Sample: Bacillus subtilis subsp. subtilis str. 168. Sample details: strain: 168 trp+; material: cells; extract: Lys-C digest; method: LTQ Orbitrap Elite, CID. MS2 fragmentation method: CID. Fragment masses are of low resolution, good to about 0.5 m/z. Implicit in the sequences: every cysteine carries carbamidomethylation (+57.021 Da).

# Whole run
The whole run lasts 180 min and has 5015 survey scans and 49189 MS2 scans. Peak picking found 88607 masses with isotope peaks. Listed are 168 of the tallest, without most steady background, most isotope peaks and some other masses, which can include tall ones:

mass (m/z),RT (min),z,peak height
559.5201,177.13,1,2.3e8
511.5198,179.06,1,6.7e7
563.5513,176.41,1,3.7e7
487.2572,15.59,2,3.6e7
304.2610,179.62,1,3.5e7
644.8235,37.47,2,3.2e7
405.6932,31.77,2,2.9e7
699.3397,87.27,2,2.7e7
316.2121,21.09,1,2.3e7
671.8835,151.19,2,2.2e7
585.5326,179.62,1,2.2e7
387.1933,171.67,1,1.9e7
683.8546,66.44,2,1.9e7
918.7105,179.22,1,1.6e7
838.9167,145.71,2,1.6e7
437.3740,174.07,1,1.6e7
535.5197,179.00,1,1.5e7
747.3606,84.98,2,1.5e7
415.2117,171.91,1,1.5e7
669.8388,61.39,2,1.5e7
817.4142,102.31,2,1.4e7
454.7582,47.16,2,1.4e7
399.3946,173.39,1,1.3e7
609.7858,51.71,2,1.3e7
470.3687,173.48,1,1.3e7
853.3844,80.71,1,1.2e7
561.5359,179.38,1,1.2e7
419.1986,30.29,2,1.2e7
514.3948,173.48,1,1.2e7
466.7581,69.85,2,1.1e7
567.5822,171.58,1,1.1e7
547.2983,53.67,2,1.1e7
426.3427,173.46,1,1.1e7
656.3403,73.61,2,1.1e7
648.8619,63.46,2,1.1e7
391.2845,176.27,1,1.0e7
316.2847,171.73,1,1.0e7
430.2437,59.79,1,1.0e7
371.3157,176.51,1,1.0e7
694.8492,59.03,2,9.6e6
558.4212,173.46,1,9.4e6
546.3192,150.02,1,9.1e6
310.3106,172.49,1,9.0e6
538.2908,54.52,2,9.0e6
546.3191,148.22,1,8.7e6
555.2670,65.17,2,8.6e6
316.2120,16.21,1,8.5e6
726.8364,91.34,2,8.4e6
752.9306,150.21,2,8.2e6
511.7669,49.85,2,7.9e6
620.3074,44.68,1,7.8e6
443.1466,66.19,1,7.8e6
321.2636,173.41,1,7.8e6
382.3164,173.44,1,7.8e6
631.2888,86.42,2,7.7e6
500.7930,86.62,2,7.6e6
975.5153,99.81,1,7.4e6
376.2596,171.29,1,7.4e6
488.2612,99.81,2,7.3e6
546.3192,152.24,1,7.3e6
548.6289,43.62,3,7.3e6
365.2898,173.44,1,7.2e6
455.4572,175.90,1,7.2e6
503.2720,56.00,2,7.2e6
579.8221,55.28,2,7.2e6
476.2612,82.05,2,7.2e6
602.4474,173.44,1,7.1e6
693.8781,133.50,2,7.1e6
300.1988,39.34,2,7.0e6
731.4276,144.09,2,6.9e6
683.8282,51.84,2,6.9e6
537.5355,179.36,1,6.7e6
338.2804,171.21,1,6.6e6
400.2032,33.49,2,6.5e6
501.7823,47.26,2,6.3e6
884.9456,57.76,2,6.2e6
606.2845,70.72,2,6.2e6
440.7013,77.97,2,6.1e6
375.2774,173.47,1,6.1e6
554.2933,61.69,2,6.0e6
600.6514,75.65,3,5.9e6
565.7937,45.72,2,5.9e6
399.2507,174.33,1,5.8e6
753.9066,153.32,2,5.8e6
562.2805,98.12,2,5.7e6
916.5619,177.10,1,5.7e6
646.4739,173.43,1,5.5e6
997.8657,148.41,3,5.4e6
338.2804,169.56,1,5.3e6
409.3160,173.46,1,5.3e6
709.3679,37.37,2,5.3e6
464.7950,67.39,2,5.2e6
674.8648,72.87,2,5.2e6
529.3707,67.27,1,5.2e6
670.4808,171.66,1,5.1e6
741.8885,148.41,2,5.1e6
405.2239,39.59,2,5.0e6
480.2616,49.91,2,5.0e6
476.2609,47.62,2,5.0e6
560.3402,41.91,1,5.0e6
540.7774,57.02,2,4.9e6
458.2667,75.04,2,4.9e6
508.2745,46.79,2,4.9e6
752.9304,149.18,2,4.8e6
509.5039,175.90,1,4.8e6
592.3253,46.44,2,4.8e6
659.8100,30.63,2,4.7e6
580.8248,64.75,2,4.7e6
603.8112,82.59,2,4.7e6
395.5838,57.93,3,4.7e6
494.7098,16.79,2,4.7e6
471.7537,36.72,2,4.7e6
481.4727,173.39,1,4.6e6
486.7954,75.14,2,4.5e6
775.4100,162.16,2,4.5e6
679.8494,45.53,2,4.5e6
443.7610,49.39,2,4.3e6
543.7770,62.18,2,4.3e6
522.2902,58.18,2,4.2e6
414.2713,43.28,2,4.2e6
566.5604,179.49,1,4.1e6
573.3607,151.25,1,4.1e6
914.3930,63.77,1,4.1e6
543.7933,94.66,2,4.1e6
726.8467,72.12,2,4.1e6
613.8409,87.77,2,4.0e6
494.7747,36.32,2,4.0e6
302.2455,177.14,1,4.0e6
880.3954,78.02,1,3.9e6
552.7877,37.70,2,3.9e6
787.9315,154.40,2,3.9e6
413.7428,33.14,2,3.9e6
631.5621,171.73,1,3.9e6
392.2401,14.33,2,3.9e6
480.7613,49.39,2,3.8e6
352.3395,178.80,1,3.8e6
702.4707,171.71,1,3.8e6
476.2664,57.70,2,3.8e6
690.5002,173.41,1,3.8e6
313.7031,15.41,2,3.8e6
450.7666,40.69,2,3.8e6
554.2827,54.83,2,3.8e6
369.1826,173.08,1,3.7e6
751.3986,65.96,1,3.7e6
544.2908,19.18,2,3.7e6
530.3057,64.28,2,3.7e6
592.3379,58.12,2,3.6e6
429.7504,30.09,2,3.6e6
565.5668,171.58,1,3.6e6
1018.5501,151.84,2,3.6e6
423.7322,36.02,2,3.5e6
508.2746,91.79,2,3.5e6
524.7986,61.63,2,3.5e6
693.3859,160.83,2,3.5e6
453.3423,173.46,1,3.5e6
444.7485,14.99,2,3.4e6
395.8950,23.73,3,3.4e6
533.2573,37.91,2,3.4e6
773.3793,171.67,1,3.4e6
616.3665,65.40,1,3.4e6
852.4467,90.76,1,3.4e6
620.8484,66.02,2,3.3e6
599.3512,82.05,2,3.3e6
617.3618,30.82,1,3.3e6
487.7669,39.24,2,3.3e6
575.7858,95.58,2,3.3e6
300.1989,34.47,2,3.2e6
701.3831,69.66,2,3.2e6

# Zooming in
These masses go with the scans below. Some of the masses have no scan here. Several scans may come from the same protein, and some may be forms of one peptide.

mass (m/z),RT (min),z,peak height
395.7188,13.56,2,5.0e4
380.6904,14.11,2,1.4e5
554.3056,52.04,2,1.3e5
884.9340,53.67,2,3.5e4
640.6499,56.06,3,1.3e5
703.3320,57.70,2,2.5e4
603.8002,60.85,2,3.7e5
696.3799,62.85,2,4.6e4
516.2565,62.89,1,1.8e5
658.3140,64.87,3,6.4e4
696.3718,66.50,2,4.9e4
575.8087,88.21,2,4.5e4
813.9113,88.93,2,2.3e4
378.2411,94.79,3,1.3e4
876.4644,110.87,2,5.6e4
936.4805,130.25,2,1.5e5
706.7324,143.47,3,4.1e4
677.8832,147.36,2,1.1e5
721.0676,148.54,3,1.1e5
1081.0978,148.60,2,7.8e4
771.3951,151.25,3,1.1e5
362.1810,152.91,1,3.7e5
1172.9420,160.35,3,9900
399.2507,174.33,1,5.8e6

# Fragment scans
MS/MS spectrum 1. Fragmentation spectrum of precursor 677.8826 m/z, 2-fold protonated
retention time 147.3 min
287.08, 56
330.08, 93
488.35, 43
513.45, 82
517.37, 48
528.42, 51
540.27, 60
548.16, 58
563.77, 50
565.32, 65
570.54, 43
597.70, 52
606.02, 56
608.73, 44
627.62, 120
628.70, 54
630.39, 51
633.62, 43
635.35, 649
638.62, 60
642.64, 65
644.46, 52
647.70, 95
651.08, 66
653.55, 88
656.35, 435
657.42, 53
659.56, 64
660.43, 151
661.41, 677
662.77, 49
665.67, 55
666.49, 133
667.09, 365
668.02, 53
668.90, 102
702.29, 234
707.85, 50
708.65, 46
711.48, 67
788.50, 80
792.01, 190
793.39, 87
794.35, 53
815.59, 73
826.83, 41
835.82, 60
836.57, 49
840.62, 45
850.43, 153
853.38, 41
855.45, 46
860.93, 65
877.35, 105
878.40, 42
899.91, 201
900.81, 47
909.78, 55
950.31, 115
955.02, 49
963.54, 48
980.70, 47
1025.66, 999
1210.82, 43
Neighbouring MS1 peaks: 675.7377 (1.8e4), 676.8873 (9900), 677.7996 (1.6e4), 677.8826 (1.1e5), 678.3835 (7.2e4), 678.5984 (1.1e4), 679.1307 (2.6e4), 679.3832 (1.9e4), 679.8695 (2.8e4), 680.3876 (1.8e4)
Likeliest peptide: (carb)-TGQPLIDVILDK (confidence 70%)
Annotated peaks: y4+ = 488.35; y6+ = 702.29; y7+ = 815.59; y9+ = 1025.66; y9++ = 513.45; y11+ = 1210.82; y11++ = 606.02; b3+ = 330.08; b5+ = 540.27; b6+ = 653.55; b9+ = 980.70; b6-H2O+ = 635.35; b8-NH3+ = 850.43; b9-NH3+ = 963.54; p-H2O++ = 668.90

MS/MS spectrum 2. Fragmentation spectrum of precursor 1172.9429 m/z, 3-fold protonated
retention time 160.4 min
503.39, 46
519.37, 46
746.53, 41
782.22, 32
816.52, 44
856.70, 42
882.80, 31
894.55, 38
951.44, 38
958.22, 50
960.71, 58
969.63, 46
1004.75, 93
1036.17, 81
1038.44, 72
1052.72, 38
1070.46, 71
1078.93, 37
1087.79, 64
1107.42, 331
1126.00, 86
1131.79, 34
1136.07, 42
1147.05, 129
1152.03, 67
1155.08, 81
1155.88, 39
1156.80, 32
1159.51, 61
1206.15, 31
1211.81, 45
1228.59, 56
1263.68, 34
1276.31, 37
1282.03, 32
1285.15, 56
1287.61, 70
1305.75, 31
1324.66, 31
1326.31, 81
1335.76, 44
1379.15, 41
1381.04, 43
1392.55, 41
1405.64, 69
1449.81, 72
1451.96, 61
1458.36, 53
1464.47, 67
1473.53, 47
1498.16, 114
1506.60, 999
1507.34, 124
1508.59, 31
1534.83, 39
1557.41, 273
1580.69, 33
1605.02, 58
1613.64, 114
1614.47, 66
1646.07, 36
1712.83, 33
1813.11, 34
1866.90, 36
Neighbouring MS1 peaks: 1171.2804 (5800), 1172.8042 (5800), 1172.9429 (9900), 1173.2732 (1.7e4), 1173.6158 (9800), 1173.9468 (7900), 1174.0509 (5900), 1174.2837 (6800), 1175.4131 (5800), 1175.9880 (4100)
Likeliest peptide: YQLTPMNTLIEGELSDLFAVIQAIHEAPFQK (confidence 90%)
Annotated peaks: y4+ = 519.37; y8+ = 969.63; y13+ = 1451.96; y20++ = 1107.42; y27++ = 1506.60; y27+++ = 1004.75; y29++ = 1613.64; b26++ = 1464.47; y11-H2O+ = 1263.68; y24-H2O++ = 1326.31; y27-NH3++ = 1498.16; b11-NH3+ = 1287.61; b16-H2O++ = 894.55

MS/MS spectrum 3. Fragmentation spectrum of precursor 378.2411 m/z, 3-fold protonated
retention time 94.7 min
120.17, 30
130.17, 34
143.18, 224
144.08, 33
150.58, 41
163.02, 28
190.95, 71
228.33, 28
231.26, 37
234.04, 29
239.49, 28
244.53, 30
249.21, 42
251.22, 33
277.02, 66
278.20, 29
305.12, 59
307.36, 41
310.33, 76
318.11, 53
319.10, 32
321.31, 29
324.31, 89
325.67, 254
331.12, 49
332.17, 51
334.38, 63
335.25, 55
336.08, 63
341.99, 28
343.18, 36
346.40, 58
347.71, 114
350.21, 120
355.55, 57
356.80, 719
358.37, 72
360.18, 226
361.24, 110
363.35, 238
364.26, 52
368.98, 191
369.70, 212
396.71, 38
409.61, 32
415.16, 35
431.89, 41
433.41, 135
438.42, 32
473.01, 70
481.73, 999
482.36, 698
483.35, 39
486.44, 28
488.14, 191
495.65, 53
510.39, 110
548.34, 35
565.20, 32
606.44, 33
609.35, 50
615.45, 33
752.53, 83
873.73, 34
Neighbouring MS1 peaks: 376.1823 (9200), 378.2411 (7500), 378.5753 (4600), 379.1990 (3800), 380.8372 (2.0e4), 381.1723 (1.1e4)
Likeliest peptide: unidentified

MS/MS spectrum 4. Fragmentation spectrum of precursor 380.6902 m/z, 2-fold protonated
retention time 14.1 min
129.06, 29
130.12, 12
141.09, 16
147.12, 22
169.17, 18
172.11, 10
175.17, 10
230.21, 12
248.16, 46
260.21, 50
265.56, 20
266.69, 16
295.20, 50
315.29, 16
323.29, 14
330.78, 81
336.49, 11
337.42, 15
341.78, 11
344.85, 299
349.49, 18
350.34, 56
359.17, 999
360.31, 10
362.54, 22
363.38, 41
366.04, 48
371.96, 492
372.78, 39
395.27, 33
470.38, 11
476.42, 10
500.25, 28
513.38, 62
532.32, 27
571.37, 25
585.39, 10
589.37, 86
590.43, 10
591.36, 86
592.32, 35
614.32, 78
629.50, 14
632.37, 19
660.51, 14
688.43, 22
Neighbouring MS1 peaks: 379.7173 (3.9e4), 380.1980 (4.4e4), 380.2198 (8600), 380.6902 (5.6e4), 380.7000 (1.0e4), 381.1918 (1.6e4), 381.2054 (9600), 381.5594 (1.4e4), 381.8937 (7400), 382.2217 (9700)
Likeliest peptide: (carb)-GAGHFTK (confidence 85%)
Annotated peaks: y1+ = 147.12; y2+ = 248.16; y3+ = 395.27; y4+ = 532.32; y5+ = 589.37; y5++ = 295.20; y6++ = 330.78; b5+ = 513.38; b6+ = 614.32; y1-H2O+ = 129.06; y5-H2O+ = 571.37; p-H2O++ = 371.96; y5+ isotope = 590.43

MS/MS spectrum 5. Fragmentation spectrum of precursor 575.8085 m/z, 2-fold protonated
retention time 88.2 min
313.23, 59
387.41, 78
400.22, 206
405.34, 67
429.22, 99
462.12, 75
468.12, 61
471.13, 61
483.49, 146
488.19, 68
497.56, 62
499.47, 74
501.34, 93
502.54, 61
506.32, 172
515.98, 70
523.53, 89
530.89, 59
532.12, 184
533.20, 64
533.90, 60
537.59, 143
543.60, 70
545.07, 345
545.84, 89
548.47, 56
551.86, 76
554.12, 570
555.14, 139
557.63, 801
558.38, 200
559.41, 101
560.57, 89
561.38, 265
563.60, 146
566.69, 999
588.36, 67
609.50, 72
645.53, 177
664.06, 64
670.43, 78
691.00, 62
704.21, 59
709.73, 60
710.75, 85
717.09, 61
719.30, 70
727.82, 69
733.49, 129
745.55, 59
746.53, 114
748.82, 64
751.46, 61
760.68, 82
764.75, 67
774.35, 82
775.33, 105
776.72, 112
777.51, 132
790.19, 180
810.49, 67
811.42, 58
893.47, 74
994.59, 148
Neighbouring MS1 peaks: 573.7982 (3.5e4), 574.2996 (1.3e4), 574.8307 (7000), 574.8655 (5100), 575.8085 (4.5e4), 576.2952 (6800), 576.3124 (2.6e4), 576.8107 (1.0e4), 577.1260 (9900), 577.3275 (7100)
Likeliest peptide: (carb)-ITFTGSTPVGK (confidence 90%)
Annotated peaks: y4+ = 400.22; y5+ = 501.34; y6+ = 588.36; y7+ = 645.53; y8+ = 746.53; y9+ = 893.47; y10+ = 994.59; b3+ = 405.34; b4+ = 506.32; b7+ = 751.46; b3-H2O+ = 387.41; b4-H2O+ = 488.19; b7-H2O+ = 733.49; p-H2O++ = 566.69

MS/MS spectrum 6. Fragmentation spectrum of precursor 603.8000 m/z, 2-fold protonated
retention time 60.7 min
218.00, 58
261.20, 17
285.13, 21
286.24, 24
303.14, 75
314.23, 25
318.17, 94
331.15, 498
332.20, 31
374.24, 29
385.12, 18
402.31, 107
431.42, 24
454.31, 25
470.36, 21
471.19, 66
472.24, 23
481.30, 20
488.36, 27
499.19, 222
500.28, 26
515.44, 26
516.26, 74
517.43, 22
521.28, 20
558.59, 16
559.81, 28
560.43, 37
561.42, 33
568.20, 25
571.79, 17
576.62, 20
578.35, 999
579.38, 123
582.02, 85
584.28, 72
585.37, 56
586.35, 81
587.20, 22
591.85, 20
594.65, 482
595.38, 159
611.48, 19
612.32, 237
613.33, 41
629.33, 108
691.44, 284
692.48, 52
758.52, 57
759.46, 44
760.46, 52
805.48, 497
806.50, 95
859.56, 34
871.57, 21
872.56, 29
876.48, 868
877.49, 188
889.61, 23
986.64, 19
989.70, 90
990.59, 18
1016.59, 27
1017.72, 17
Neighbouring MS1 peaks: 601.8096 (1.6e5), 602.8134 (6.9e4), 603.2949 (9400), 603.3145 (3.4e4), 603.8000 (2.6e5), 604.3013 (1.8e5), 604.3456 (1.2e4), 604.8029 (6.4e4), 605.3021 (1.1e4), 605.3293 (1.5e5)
Likeliest peptide: CGIANLPYGGGK (confidence 99%)
Annotated peaks: y3+ = 261.20; y4+ = 318.17; y5+ = 481.30; y6+ = 578.35; y7+ = 691.44; y8+ = 805.48; y9+ = 876.48; y10+ = 989.70; b2+ = 218.00; b3+ = 331.15; b4+ = 402.31; b5+ = 516.26; b6+ = 629.33; b5-NH3+ = 499.19; b6-NH3+ = 612.32; a3+ = 303.14; a4+ = 374.24; p-H2O++ = 594.65; b5-NH3+ isotope = 500.28; b5+ isotope = 517.43; y6+ isotope = 579.38; b6-NH3+ isotope = 613.33; y7+ isotope = 692.48; y8+ isotope = 806.50; y9+ isotope = 877.49; y10+ isotope = 990.59

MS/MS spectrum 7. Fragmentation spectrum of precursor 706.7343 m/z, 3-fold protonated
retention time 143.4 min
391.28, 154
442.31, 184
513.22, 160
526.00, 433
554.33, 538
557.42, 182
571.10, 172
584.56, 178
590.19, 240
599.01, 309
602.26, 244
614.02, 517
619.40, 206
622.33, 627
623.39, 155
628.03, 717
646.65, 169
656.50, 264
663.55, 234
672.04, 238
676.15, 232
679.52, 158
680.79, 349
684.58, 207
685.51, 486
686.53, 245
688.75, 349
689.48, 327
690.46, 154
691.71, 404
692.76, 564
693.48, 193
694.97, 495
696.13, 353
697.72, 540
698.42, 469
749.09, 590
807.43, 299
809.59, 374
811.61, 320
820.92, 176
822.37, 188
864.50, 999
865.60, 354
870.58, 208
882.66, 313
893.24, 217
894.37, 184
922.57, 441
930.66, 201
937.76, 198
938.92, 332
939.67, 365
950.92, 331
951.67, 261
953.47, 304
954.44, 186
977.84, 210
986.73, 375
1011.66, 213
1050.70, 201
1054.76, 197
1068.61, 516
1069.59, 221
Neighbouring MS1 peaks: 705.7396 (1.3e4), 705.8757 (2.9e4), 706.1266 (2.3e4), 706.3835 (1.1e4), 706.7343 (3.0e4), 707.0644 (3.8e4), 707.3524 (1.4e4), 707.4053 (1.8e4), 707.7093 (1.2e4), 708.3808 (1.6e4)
Likeliest peptide: LQNARIIIQGFGNAGSFLAK (confidence 99%)
Annotated peaks: y6+ = 622.33; y7+ = 693.48; y8+ = 807.43; y9+ = 864.50; y10+ = 1011.66; y11+ = 1068.61; y12++ = 599.01; y18++ = 938.92; b7+ = 809.59; b8+ = 922.57; b9+ = 1050.70; b10++ = 554.33; b11++ = 628.03; b12++ = 656.50; b14++ = 749.09; b16++ = 820.92; b18++ = 950.92; b19++ = 986.73; y6+ isotope = 623.39; y9+ isotope = 865.60; y11+ isotope = 1069.59

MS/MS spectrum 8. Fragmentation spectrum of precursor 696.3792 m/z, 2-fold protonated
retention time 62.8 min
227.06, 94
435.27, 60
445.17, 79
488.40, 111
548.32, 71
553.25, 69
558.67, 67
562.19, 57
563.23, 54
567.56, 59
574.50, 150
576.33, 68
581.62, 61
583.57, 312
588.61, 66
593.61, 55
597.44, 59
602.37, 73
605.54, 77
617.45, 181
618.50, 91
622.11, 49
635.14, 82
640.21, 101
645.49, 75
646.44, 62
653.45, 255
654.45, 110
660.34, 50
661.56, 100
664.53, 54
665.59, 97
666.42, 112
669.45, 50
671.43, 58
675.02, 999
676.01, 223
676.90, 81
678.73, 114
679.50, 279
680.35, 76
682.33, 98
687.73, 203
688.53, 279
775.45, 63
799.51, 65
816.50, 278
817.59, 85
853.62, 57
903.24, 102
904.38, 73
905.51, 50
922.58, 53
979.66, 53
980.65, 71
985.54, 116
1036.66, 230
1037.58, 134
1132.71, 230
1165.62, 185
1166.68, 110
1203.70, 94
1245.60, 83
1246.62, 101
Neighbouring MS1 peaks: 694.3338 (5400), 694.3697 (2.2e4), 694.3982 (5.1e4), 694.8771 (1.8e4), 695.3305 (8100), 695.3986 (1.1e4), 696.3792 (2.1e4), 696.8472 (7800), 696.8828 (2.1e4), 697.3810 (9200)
Likeliest peptide: ILEGYQAEGK(carb)IK (confidence 85%)
Annotated peaks: y4+ = 488.40; y5+ = 617.45; y6+ = 688.53; y7+ = 816.50; y8+ = 979.66; y9+ = 1036.66; y10+ = 1165.62; y10++ = 583.57; y11++ = 640.21; b5+ = 576.33; b7+ = 775.45; b10+ = 1132.71; b11+ = 1245.60; y6-NH3+ = 671.43; y7-NH3+ = 799.51; y10-H2O++ = 574.50; a5+ = 548.32; p-H2O++ = 687.73; y5+ isotope = 618.50; y7+ isotope = 817.59; y9+ isotope = 1037.58; y10+ isotope = 1166.68

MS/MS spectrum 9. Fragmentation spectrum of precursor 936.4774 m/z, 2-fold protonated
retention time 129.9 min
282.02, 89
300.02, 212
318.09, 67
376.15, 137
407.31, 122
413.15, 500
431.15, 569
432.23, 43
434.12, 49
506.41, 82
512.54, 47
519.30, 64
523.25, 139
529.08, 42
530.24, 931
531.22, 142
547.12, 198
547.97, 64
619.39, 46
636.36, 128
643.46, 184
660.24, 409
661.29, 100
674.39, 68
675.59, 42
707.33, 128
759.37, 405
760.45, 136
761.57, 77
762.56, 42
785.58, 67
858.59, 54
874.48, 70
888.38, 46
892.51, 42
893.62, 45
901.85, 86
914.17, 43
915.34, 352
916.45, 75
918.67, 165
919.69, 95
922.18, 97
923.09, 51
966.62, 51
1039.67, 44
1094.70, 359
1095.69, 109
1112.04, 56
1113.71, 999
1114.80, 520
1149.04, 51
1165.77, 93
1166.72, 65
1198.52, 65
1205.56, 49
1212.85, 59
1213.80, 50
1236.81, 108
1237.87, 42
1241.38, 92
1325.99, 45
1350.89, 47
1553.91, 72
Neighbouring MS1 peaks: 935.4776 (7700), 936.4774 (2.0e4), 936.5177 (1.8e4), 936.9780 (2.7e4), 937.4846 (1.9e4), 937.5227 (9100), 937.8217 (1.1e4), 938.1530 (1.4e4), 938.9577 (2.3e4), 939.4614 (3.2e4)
Likeliest peptide: (carb)-DCDILVPAAISNQITAK (confidence 85%)
Annotated peaks: y6+ = 674.39; y8+ = 874.48; y11+ = 1113.71; y12+ = 1212.85; b3+ = 434.12; b4+ = 547.12; b5+ = 660.24; b6+ = 759.37; b11+ = 1198.52; b4-H2O+ = 529.08; a4+ = 519.30; b4+ isotope = 547.97; b5+ isotope = 661.29; b6+ isotope = 760.45; y11+ isotope = 1114.80; y12+ isotope = 1213.80

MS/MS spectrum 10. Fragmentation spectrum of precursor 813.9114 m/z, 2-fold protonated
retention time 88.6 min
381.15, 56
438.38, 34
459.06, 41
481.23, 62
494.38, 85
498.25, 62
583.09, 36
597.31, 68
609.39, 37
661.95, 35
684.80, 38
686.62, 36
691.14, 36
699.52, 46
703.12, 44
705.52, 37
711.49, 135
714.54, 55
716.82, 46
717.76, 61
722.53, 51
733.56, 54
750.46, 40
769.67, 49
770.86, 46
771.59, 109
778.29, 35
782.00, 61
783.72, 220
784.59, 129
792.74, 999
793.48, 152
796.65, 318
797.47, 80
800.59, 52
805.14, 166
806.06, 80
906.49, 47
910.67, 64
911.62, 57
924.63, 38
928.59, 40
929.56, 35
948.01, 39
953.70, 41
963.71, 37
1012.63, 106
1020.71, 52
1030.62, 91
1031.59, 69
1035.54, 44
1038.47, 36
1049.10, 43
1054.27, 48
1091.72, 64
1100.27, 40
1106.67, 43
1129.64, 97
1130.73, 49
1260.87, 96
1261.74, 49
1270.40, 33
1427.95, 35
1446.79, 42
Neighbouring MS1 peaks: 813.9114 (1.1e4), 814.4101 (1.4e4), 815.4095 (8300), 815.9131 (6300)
Likeliest peptide: (carb)-HSVMVTDLQTDPLK (confidence 90%)
Annotated peaks: y9+ = 1030.62; y10+ = 1129.64; y11+ = 1260.87; y13+ = 1446.79; b4+ = 498.25; b5+ = 597.31; y9-H2O+ = 1012.63; p-H2O++ = 805.14; y9+ isotope = 1031.59; y10+ isotope = 1130.73; y11+ isotope = 1261.74

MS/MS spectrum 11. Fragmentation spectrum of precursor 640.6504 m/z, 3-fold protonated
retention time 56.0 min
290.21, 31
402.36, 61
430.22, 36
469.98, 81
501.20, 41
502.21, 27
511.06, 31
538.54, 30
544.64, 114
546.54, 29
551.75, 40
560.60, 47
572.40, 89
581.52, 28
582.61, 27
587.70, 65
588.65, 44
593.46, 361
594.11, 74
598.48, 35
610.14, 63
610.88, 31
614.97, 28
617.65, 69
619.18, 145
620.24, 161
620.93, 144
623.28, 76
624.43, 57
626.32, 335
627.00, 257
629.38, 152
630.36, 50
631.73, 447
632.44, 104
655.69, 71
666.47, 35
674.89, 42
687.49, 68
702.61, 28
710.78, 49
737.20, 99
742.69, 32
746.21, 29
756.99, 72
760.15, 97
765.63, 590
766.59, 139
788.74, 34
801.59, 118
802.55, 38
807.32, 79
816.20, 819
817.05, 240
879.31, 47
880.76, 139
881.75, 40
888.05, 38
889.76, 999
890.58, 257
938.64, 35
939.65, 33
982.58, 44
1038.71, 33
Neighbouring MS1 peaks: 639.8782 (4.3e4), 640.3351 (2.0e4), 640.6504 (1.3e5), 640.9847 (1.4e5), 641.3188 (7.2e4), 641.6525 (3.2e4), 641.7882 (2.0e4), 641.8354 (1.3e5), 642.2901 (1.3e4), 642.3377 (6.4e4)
Likeliest peptide: (carb)-VFTGYRSQHNDAVGPTK (confidence 85%)
Annotated peaks: y4+ = 402.36; y6+ = 572.40; y7+ = 687.49; y8+ = 801.59; y9++ = 469.98; y13++ = 737.20; y14++ = 765.63; y15++ = 816.20; y15+++ = 544.64; y16++ = 889.76; y16+++ = 593.46; b2+ = 290.21; b8+ = 982.58; b11++ = 674.89; b13++ = 760.15; b4-H2O+ = 430.22; y8+ isotope = 802.55

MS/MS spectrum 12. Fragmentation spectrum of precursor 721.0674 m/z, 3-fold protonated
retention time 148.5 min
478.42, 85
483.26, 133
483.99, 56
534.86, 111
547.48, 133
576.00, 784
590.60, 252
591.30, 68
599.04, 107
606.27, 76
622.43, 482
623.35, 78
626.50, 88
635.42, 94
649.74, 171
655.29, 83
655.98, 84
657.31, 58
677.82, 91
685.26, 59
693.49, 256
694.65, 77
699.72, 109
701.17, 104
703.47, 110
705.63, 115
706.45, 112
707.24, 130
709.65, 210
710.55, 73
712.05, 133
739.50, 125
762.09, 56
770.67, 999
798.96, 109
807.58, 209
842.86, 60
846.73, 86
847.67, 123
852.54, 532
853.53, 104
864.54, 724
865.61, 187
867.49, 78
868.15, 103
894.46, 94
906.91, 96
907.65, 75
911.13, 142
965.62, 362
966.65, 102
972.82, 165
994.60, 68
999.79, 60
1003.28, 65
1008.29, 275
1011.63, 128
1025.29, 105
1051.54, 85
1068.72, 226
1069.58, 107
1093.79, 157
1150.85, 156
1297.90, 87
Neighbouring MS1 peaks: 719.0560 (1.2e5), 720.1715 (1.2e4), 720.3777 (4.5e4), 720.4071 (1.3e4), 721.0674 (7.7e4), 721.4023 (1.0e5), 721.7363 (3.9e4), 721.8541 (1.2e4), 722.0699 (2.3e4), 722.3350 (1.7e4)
Relative to scan 7, this peptide measures about 43.00 Da heavier. Recurring here: scan 7's y6+, y7+, y8+, y9+, y10+, y11+ and y12++. Moved by the same mass, divided by the ion's charge: scan 7's b7+ to 852.54, b8+ to 965.62, b9+ to 1093.79, b10++ to 576.00, b11++ to 649.74.
Likeliest peptide: (carb)-LQNARIIIQGFGNAGSFLAK (confidence 80%)
Annotated peaks: y4+ = 478.42; y6+ = 622.43; y7+ = 693.49; y8+ = 807.58; y9+ = 864.54; y10+ = 1011.63; y11+ = 1068.72; y11++ = 534.86; y12++ = 599.04; y14++ = 712.05; y16++ = 846.73; y19++ = 1003.28; b6+ = 739.50; b7+ = 852.54; b8+ = 965.62; b9+ = 1093.79; b10+ = 1150.85; b10++ = 576.00; b11+ = 1297.90; b11++ = 649.74; b14++ = 770.67; b15++ = 798.96; b16++ = 842.86; b18++ = 972.82; b19++ = 1008.29; b9++ or y5-H2O+ = 547.48; b5+ or y18+++ = 626.50; y6+ isotope = 623.35; y7+ isotope = 694.65; b7+ isotope = 853.53; y9+ isotope = 865.61; b8+ isotope = 966.65; y11+ isotope = 1069.58

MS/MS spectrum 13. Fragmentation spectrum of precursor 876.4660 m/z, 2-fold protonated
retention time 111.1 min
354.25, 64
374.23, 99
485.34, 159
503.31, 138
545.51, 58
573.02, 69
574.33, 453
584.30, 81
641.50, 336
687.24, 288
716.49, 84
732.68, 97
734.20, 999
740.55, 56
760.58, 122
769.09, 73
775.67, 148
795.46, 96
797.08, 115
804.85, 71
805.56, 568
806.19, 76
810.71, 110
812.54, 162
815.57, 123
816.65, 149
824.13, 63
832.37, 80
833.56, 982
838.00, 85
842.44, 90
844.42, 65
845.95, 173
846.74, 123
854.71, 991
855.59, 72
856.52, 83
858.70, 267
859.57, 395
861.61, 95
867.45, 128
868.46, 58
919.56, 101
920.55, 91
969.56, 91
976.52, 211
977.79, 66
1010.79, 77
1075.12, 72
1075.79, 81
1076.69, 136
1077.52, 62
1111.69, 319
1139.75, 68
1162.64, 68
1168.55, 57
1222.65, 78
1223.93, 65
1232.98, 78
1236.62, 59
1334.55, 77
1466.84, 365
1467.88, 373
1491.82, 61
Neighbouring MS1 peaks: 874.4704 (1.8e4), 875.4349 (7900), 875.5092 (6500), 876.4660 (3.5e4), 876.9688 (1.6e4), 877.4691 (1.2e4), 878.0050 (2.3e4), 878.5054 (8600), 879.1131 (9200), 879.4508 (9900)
Likeliest peptide: (carb)-VGNGLEEGVNVGPIINK (confidence 85%)
Annotated peaks: y3+ = 374.23; y5+ = 584.30; y6+ = 641.50; y7+ = 740.55; y8+ = 854.71; y10+ = 1010.79; y11+ = 1139.75; y16++ = 805.56; b11+ = 1111.69; b12+ = 1168.55; b15+ = 1491.82; b4-NH3+ = 354.25; p-H2O++ = 867.45; y8+ isotope = 855.59

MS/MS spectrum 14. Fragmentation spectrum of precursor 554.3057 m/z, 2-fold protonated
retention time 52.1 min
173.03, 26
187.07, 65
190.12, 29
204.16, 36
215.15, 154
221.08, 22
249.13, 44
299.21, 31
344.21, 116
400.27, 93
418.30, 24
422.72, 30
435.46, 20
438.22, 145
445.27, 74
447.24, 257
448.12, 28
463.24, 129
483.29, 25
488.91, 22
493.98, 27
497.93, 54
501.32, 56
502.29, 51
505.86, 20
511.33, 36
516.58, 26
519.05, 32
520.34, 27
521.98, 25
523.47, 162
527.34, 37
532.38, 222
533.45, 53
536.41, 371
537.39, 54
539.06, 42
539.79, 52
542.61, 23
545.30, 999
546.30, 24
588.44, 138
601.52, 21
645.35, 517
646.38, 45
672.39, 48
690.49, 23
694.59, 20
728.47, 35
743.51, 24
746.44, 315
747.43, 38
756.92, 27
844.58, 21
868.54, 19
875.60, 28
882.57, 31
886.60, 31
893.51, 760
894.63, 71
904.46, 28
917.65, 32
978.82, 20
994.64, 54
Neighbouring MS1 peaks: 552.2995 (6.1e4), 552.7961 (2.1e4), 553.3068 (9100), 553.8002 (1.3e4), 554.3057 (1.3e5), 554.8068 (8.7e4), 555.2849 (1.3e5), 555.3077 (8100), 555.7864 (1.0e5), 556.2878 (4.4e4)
Relative to scan 5, this peptide measures about 43.01 Da lighter. Shared peaks include that scan's y4+, y5+, y6+, y7+, y8+ and y9+. Moved by the same mass: scan 5's b4+ to 463.24.
Likeliest peptide: ITFTGSTPVGK (confidence 99%)
Annotated peaks: y2+ = 204.16; y4+ = 400.27; y5+ = 501.32; y6+ = 588.44; y7+ = 645.35; y8+ = 746.44; y9+ = 893.51; y9++ = 447.24; b2+ = 215.15; b4+ = 463.24; b5+ = 520.34; b9+ = 904.46; y5-H2O+ = 483.29; y8-H2O+ = 728.47; y9-H2O++ = 438.22; b3-H2O+ = 344.21; b4-H2O+ = 445.27; p-H2O++ = 545.30; y7+ isotope = 646.38; y8+ isotope = 747.43; y9+ isotope = 894.63

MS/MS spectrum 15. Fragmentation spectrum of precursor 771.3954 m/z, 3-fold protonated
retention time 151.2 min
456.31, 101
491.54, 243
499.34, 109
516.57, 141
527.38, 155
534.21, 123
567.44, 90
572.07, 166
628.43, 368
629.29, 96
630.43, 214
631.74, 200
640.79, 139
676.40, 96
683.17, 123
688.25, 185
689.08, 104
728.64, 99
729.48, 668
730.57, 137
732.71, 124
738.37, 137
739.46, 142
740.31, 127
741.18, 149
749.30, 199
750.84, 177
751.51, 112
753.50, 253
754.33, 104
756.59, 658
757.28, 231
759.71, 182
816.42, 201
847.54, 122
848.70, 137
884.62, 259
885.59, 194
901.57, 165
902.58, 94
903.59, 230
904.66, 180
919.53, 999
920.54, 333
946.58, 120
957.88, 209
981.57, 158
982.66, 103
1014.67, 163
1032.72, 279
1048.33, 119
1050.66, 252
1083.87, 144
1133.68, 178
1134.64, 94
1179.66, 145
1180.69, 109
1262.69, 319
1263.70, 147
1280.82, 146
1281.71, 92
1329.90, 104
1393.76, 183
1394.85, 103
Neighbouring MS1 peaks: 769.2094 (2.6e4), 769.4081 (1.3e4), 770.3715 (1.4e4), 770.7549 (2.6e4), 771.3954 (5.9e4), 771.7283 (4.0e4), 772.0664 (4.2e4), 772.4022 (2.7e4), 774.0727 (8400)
Likeliest peptide: LRNVM(ox)VSSFETIYQTAATHK (confidence 99%)
Annotated peaks: y4+ = 456.31; y5+ = 527.38; y6+ = 628.43; y7+ = 756.59; y8+ = 919.53; y9+ = 1032.72; y10+ = 1133.68; y10++ = 567.44; y11+ = 1262.69; y13++ = 749.30; b5+ = 630.43; b6+ = 729.48; b7+ = 816.42; b8+ = 903.59; b9+ = 1050.66; b10+ = 1179.66; b12+ = 1393.76; b19++ = 1083.87; y7-NH3+ = 739.46; y8-H2O+ = 901.57; y9-H2O+ = 1014.67; b15-H2O++ = 884.62; y6+ isotope = 629.29; b6+ isotope = 730.57; y8-H2O+ isotope = 902.58; y8+ isotope = 920.54; y10+ isotope = 1134.64; b10+ isotope = 1180.69; y11+ isotope = 1263.70; b12+ isotope = 1394.85

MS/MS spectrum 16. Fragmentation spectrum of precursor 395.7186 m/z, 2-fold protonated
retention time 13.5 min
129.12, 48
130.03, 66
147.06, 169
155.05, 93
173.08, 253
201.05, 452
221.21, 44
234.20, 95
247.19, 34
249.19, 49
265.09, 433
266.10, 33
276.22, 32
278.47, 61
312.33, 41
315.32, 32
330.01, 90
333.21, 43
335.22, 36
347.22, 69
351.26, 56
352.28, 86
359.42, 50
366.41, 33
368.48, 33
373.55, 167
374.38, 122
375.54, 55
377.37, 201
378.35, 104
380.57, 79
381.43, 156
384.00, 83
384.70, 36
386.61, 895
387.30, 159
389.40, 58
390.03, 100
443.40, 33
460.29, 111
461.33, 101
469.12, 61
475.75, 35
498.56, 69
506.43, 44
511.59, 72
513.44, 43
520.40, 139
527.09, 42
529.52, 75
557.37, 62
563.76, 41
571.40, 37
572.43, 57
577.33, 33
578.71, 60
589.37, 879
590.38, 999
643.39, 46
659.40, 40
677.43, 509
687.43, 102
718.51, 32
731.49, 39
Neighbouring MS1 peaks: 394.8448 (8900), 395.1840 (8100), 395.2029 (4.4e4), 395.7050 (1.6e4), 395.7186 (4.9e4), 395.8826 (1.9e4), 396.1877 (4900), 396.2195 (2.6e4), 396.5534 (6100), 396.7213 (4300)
Likeliest peptide: LSEQVSK (confidence 99%)
Annotated peaks: y1+ = 147.06; y2+ = 234.20; y3+ = 333.21; y4+ = 461.33; y5+ = 590.38; y6+ = 677.43; b2+ = 201.05; b5+ = 557.37; y1-H2O+ = 129.12; y3-H2O+ = 315.32; y4-H2O+ = 443.40; y5-H2O+ = 572.43; y6-H2O+ = 659.40; a2+ = 173.08; p-H2O++ = 386.61

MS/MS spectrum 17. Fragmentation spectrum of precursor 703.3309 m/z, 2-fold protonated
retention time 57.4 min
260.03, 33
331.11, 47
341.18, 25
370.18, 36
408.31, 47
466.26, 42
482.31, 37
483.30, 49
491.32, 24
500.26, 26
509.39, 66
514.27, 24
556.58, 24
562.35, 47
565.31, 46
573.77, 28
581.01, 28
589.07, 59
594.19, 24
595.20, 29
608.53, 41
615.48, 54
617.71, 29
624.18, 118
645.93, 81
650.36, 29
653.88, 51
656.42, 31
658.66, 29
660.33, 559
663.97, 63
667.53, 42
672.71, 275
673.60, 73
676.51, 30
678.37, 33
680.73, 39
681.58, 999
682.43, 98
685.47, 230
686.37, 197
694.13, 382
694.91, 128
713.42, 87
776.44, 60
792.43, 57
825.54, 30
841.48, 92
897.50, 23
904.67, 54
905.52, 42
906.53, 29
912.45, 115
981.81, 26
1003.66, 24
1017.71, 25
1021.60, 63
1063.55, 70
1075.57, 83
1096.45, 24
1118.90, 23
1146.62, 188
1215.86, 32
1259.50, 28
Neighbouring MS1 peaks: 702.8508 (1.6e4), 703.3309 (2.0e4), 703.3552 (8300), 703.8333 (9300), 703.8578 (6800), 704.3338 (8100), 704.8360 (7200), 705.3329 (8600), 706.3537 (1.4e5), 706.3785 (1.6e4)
Likeliest peptide: VCAYAQGFAQYK (confidence 99%)
Annotated peaks: y4+ = 509.39; y5+ = 656.42; y6+ = 713.42; y7+ = 841.48; y8+ = 912.45; y9+ = 1075.57; y10+ = 1146.62; y11++ = 653.88; b3+ = 331.11; b5+ = 565.31; b8+ = 897.50; b10+ = 1096.45; b11+ = 1259.50; y4-H2O+ = 491.32; a4+ = 466.26; p-H2O++ = 694.13

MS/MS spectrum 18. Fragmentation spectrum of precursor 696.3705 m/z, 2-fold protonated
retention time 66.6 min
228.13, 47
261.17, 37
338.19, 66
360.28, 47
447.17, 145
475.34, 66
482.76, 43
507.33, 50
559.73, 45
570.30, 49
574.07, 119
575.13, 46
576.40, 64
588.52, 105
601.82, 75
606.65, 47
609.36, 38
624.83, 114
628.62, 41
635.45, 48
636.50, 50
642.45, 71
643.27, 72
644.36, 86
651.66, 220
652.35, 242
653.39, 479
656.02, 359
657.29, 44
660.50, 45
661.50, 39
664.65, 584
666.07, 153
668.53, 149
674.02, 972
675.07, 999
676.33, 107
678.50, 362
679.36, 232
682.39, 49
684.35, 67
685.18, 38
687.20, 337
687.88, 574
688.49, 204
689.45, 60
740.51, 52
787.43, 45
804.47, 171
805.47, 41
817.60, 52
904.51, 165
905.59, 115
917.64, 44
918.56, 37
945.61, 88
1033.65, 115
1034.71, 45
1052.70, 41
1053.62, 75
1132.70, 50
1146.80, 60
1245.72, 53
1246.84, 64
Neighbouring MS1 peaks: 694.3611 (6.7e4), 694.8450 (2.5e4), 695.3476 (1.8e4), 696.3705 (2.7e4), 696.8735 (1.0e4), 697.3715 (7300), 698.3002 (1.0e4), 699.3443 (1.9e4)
Likeliest peptide: (carb)-TTLESKIESVNK (confidence 85%)
Annotated peaks: y2+ = 261.17; y3+ = 360.28; y4+ = 447.17; y5+ = 576.40; y7+ = 817.60; y8+ = 904.51; y9+ = 1033.65; y10+ = 1146.80; y10++ = 574.07; y11++ = 624.83; b8+ = 945.61; b11+ = 1245.72; b2-H2O+ = 228.13; p-H2O++ = 687.20; y8+ isotope = 905.59; y9+ isotope = 1034.71

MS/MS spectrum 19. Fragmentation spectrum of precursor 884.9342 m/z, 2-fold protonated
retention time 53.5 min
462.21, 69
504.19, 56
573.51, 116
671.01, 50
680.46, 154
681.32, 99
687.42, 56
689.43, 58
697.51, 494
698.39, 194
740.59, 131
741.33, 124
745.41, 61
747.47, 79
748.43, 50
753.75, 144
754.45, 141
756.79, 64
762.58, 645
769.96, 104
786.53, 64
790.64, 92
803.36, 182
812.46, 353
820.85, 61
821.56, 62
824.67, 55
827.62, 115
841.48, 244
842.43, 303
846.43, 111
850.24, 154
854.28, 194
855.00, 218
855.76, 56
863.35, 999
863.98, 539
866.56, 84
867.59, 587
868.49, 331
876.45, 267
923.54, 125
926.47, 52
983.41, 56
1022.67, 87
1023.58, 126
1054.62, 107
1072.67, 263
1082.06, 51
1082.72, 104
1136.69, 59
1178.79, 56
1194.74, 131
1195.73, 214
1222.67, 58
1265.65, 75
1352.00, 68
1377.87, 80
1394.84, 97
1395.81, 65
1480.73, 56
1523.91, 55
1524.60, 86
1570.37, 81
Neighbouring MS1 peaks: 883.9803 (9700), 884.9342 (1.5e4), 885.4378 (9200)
Likeliest peptide: (carb)-GGVRFHPEVNEEEVK (confidence 65%)
Annotated peaks: y4+ = 504.19; y6+ = 747.47; y7+ = 846.43; y9+ = 1072.67; b6+ = 697.51; b8+ = 923.54; b9+ = 1022.67; b10+ = 1136.69; b11+ = 1265.65; b12+ = 1394.84; b13+ = 1523.91; b13++ = 762.58; y9-H2O+ = 1054.62; b6-NH3+ = 680.46; b12-NH3+ = 1377.87; b6+ isotope = 698.39; y6+ isotope = 748.43; b12+ isotope = 1395.81

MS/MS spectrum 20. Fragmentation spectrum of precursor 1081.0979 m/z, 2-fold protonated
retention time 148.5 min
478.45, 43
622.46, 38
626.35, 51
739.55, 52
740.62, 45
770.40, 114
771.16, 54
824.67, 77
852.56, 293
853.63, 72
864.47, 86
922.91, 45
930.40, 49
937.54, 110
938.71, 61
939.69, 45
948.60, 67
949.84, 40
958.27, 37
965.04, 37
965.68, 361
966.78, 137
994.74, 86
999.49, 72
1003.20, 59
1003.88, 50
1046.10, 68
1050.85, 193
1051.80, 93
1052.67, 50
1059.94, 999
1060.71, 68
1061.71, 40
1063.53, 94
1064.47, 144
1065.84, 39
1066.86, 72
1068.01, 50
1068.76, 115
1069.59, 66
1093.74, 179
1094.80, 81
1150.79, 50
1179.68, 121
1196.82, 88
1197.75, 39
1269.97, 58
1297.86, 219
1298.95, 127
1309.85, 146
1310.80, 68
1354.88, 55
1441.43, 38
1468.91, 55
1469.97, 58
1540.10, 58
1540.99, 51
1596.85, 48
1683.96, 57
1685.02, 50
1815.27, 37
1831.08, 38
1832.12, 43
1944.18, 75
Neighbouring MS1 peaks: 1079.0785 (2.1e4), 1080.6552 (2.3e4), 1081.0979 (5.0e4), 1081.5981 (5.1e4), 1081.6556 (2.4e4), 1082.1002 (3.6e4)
Relative to scan 7, this peptide measures about 43.00 Da heavier. Recurring here: scan 7's y6+, y9+ and y11+. Moved by the same mass, divided by the ion's charge: scan 7's b7+ to 852.56, b8+ to 965.68, b9+ to 1093.74, b14++ to 770.40.
Likeliest peptide: (carb)-LQNARIIIQGFGNAGSFLAK (confidence 85%)
Annotated peaks: y4+ = 478.45; y6+ = 622.46; y9+ = 864.47; y11+ = 1068.76; y12+ = 1196.82; y13+ = 1309.85; y19++ = 1003.20; b5+ = 626.35; b6+ = 739.55; b7+ = 852.56; b8+ = 965.68; b9+ = 1093.74; b10+ = 1150.79; b11+ = 1297.86; b12+ = 1354.88; b13+ = 1468.91; b14+ = 1540.10; b14++ = 770.40; b15+ = 1596.85; b16+ = 1683.96; b17+ = 1831.08; b18+ = 1944.18; y12-NH3+ = 1179.68; b8-NH3+ = 948.60; a7+ = 824.67; a9+ = 1065.84; b7+ isotope = 853.63; b8+ isotope = 966.78; y11+ isotope = 1069.59; b9+ isotope = 1094.80; y12+ isotope = 1197.75; b11+ isotope = 1298.95; y13+ isotope = 1310.80; b13+ isotope = 1469.97; b14+ isotope = 1540.99; b16+ isotope = 1685.02; b17+ isotope = 1832.12

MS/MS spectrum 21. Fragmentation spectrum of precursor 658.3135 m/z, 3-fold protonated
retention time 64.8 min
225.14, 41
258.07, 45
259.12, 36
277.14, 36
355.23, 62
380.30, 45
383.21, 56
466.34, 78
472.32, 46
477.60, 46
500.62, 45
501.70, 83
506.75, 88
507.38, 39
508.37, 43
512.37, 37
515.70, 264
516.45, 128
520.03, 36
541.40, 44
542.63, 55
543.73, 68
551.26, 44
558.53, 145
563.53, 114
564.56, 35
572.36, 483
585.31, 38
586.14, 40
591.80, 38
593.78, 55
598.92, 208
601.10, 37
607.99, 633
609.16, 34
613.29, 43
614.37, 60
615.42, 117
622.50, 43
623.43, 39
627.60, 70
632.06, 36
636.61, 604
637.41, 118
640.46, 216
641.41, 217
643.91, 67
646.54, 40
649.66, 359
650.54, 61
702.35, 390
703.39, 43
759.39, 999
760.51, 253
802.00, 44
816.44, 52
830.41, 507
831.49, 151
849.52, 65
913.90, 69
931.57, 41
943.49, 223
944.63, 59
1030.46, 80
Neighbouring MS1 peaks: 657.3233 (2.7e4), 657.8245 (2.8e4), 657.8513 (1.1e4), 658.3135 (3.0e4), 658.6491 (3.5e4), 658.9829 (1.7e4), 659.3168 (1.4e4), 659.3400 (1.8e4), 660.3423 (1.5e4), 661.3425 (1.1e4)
Likeliest peptide: EERMAAQDVLAGPEAEEK (confidence 99%)
Annotated peaks: y6+ = 702.35; y7+ = 759.39; y8+ = 830.41; y9+ = 943.49; y9++ = 472.32; y17+++ = 615.42; b7+ = 816.44; b9+ = 1030.46; b9++ = 515.70; b10++ = 572.36; b11++ = 607.99; b12++ = 636.61; b9-H2O++ = 506.75; b10-H2O++ = 563.53; b11-H2O++ = 598.92; y6+ isotope = 703.39; y7+ isotope = 760.51; y8+ isotope = 831.49; y9+ isotope = 944.63

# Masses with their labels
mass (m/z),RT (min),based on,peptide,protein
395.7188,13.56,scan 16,LSEQVSK,gabD
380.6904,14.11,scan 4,(carb)-GAGHFTK,gntZ
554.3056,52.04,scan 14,ITFTGSTPVGK,gabD
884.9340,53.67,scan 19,(carb)-GGVRFHPEVNEEEVK (uncertain),"rocG, if the peptide is right"
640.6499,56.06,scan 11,(carb)-VFTGYRSQHNDAVGPTK,rocG
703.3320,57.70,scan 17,VCAYAQGFAQYK,gntZ
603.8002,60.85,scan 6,CGIANLPYGGGK,rocG
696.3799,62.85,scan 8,ILEGYQAEGK(carb)IK,yqgV
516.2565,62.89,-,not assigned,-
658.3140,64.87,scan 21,EERMAAQDVLAGPEAEEK,gntZ
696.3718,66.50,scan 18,(carb)-TTLESKIESVNK,yqgV
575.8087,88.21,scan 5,(carb)-ITFTGSTPVGK,gabD
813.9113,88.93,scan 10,(carb)-HSVMVTDLQTDPLK,ctc
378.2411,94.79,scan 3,not assigned,-
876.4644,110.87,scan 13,(carb)-VGNGLEEGVNVGPIINK,gabD
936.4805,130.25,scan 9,(carb)-DCDILVPAAISNQITAK,rocG
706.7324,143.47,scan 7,LQNARIIIQGFGNAGSFLAK,rocG
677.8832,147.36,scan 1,(carb)-TGQPLIDVILDK (uncertain),"gntZ, if the peptide is right"
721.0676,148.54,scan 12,(carb)-LQNARIIIQGFGNAGSFLAK (uncertain),"rocG, if the peptide is right"
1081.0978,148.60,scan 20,(carb)-LQNARIIIQGFGNAGSFLAK,rocG
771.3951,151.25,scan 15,LRNVM(ox)VSSFETIYQTAATHK,a variant or close relative of rocG
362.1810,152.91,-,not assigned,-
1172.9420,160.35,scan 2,YQLTPMNTLIEGELSDLFAVIQAIHEAPFQK,yqgV
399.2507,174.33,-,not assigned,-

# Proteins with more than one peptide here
- Scans 2, 8 and 18: 3 peptides of UPF0045 protein YqgV (yqgV, P54499). These scans cover residues 28-70 and 89-100 of its 104 residues.
- Scans 4, 17 and 21: 3 peptides of 6-phosphogluconate dehydrogenase, NAD(+)-dependent, decarboxylating (gntZ, P12013). These scans cover residues 175-181, 293-310 and 330-341 of its 468 residues. Scan 1 may belong here too.
- Scans 5, 13, 14 and 16: 3 peptides of Succinate-semialdehyde dehydrogenase [NADP(+)] (gabD, P94428). These scans cover residues 206-216, 286-292 and 295-311 of its 462 residues.
- Scans 6, 7, 9, 11, 15 and 20: 5 peptides of Catabolic NAD-specific glutamate dehydrogenase RocG (rocG, P39633) or of its close relatives. Scans 12 and 19 may belong here too.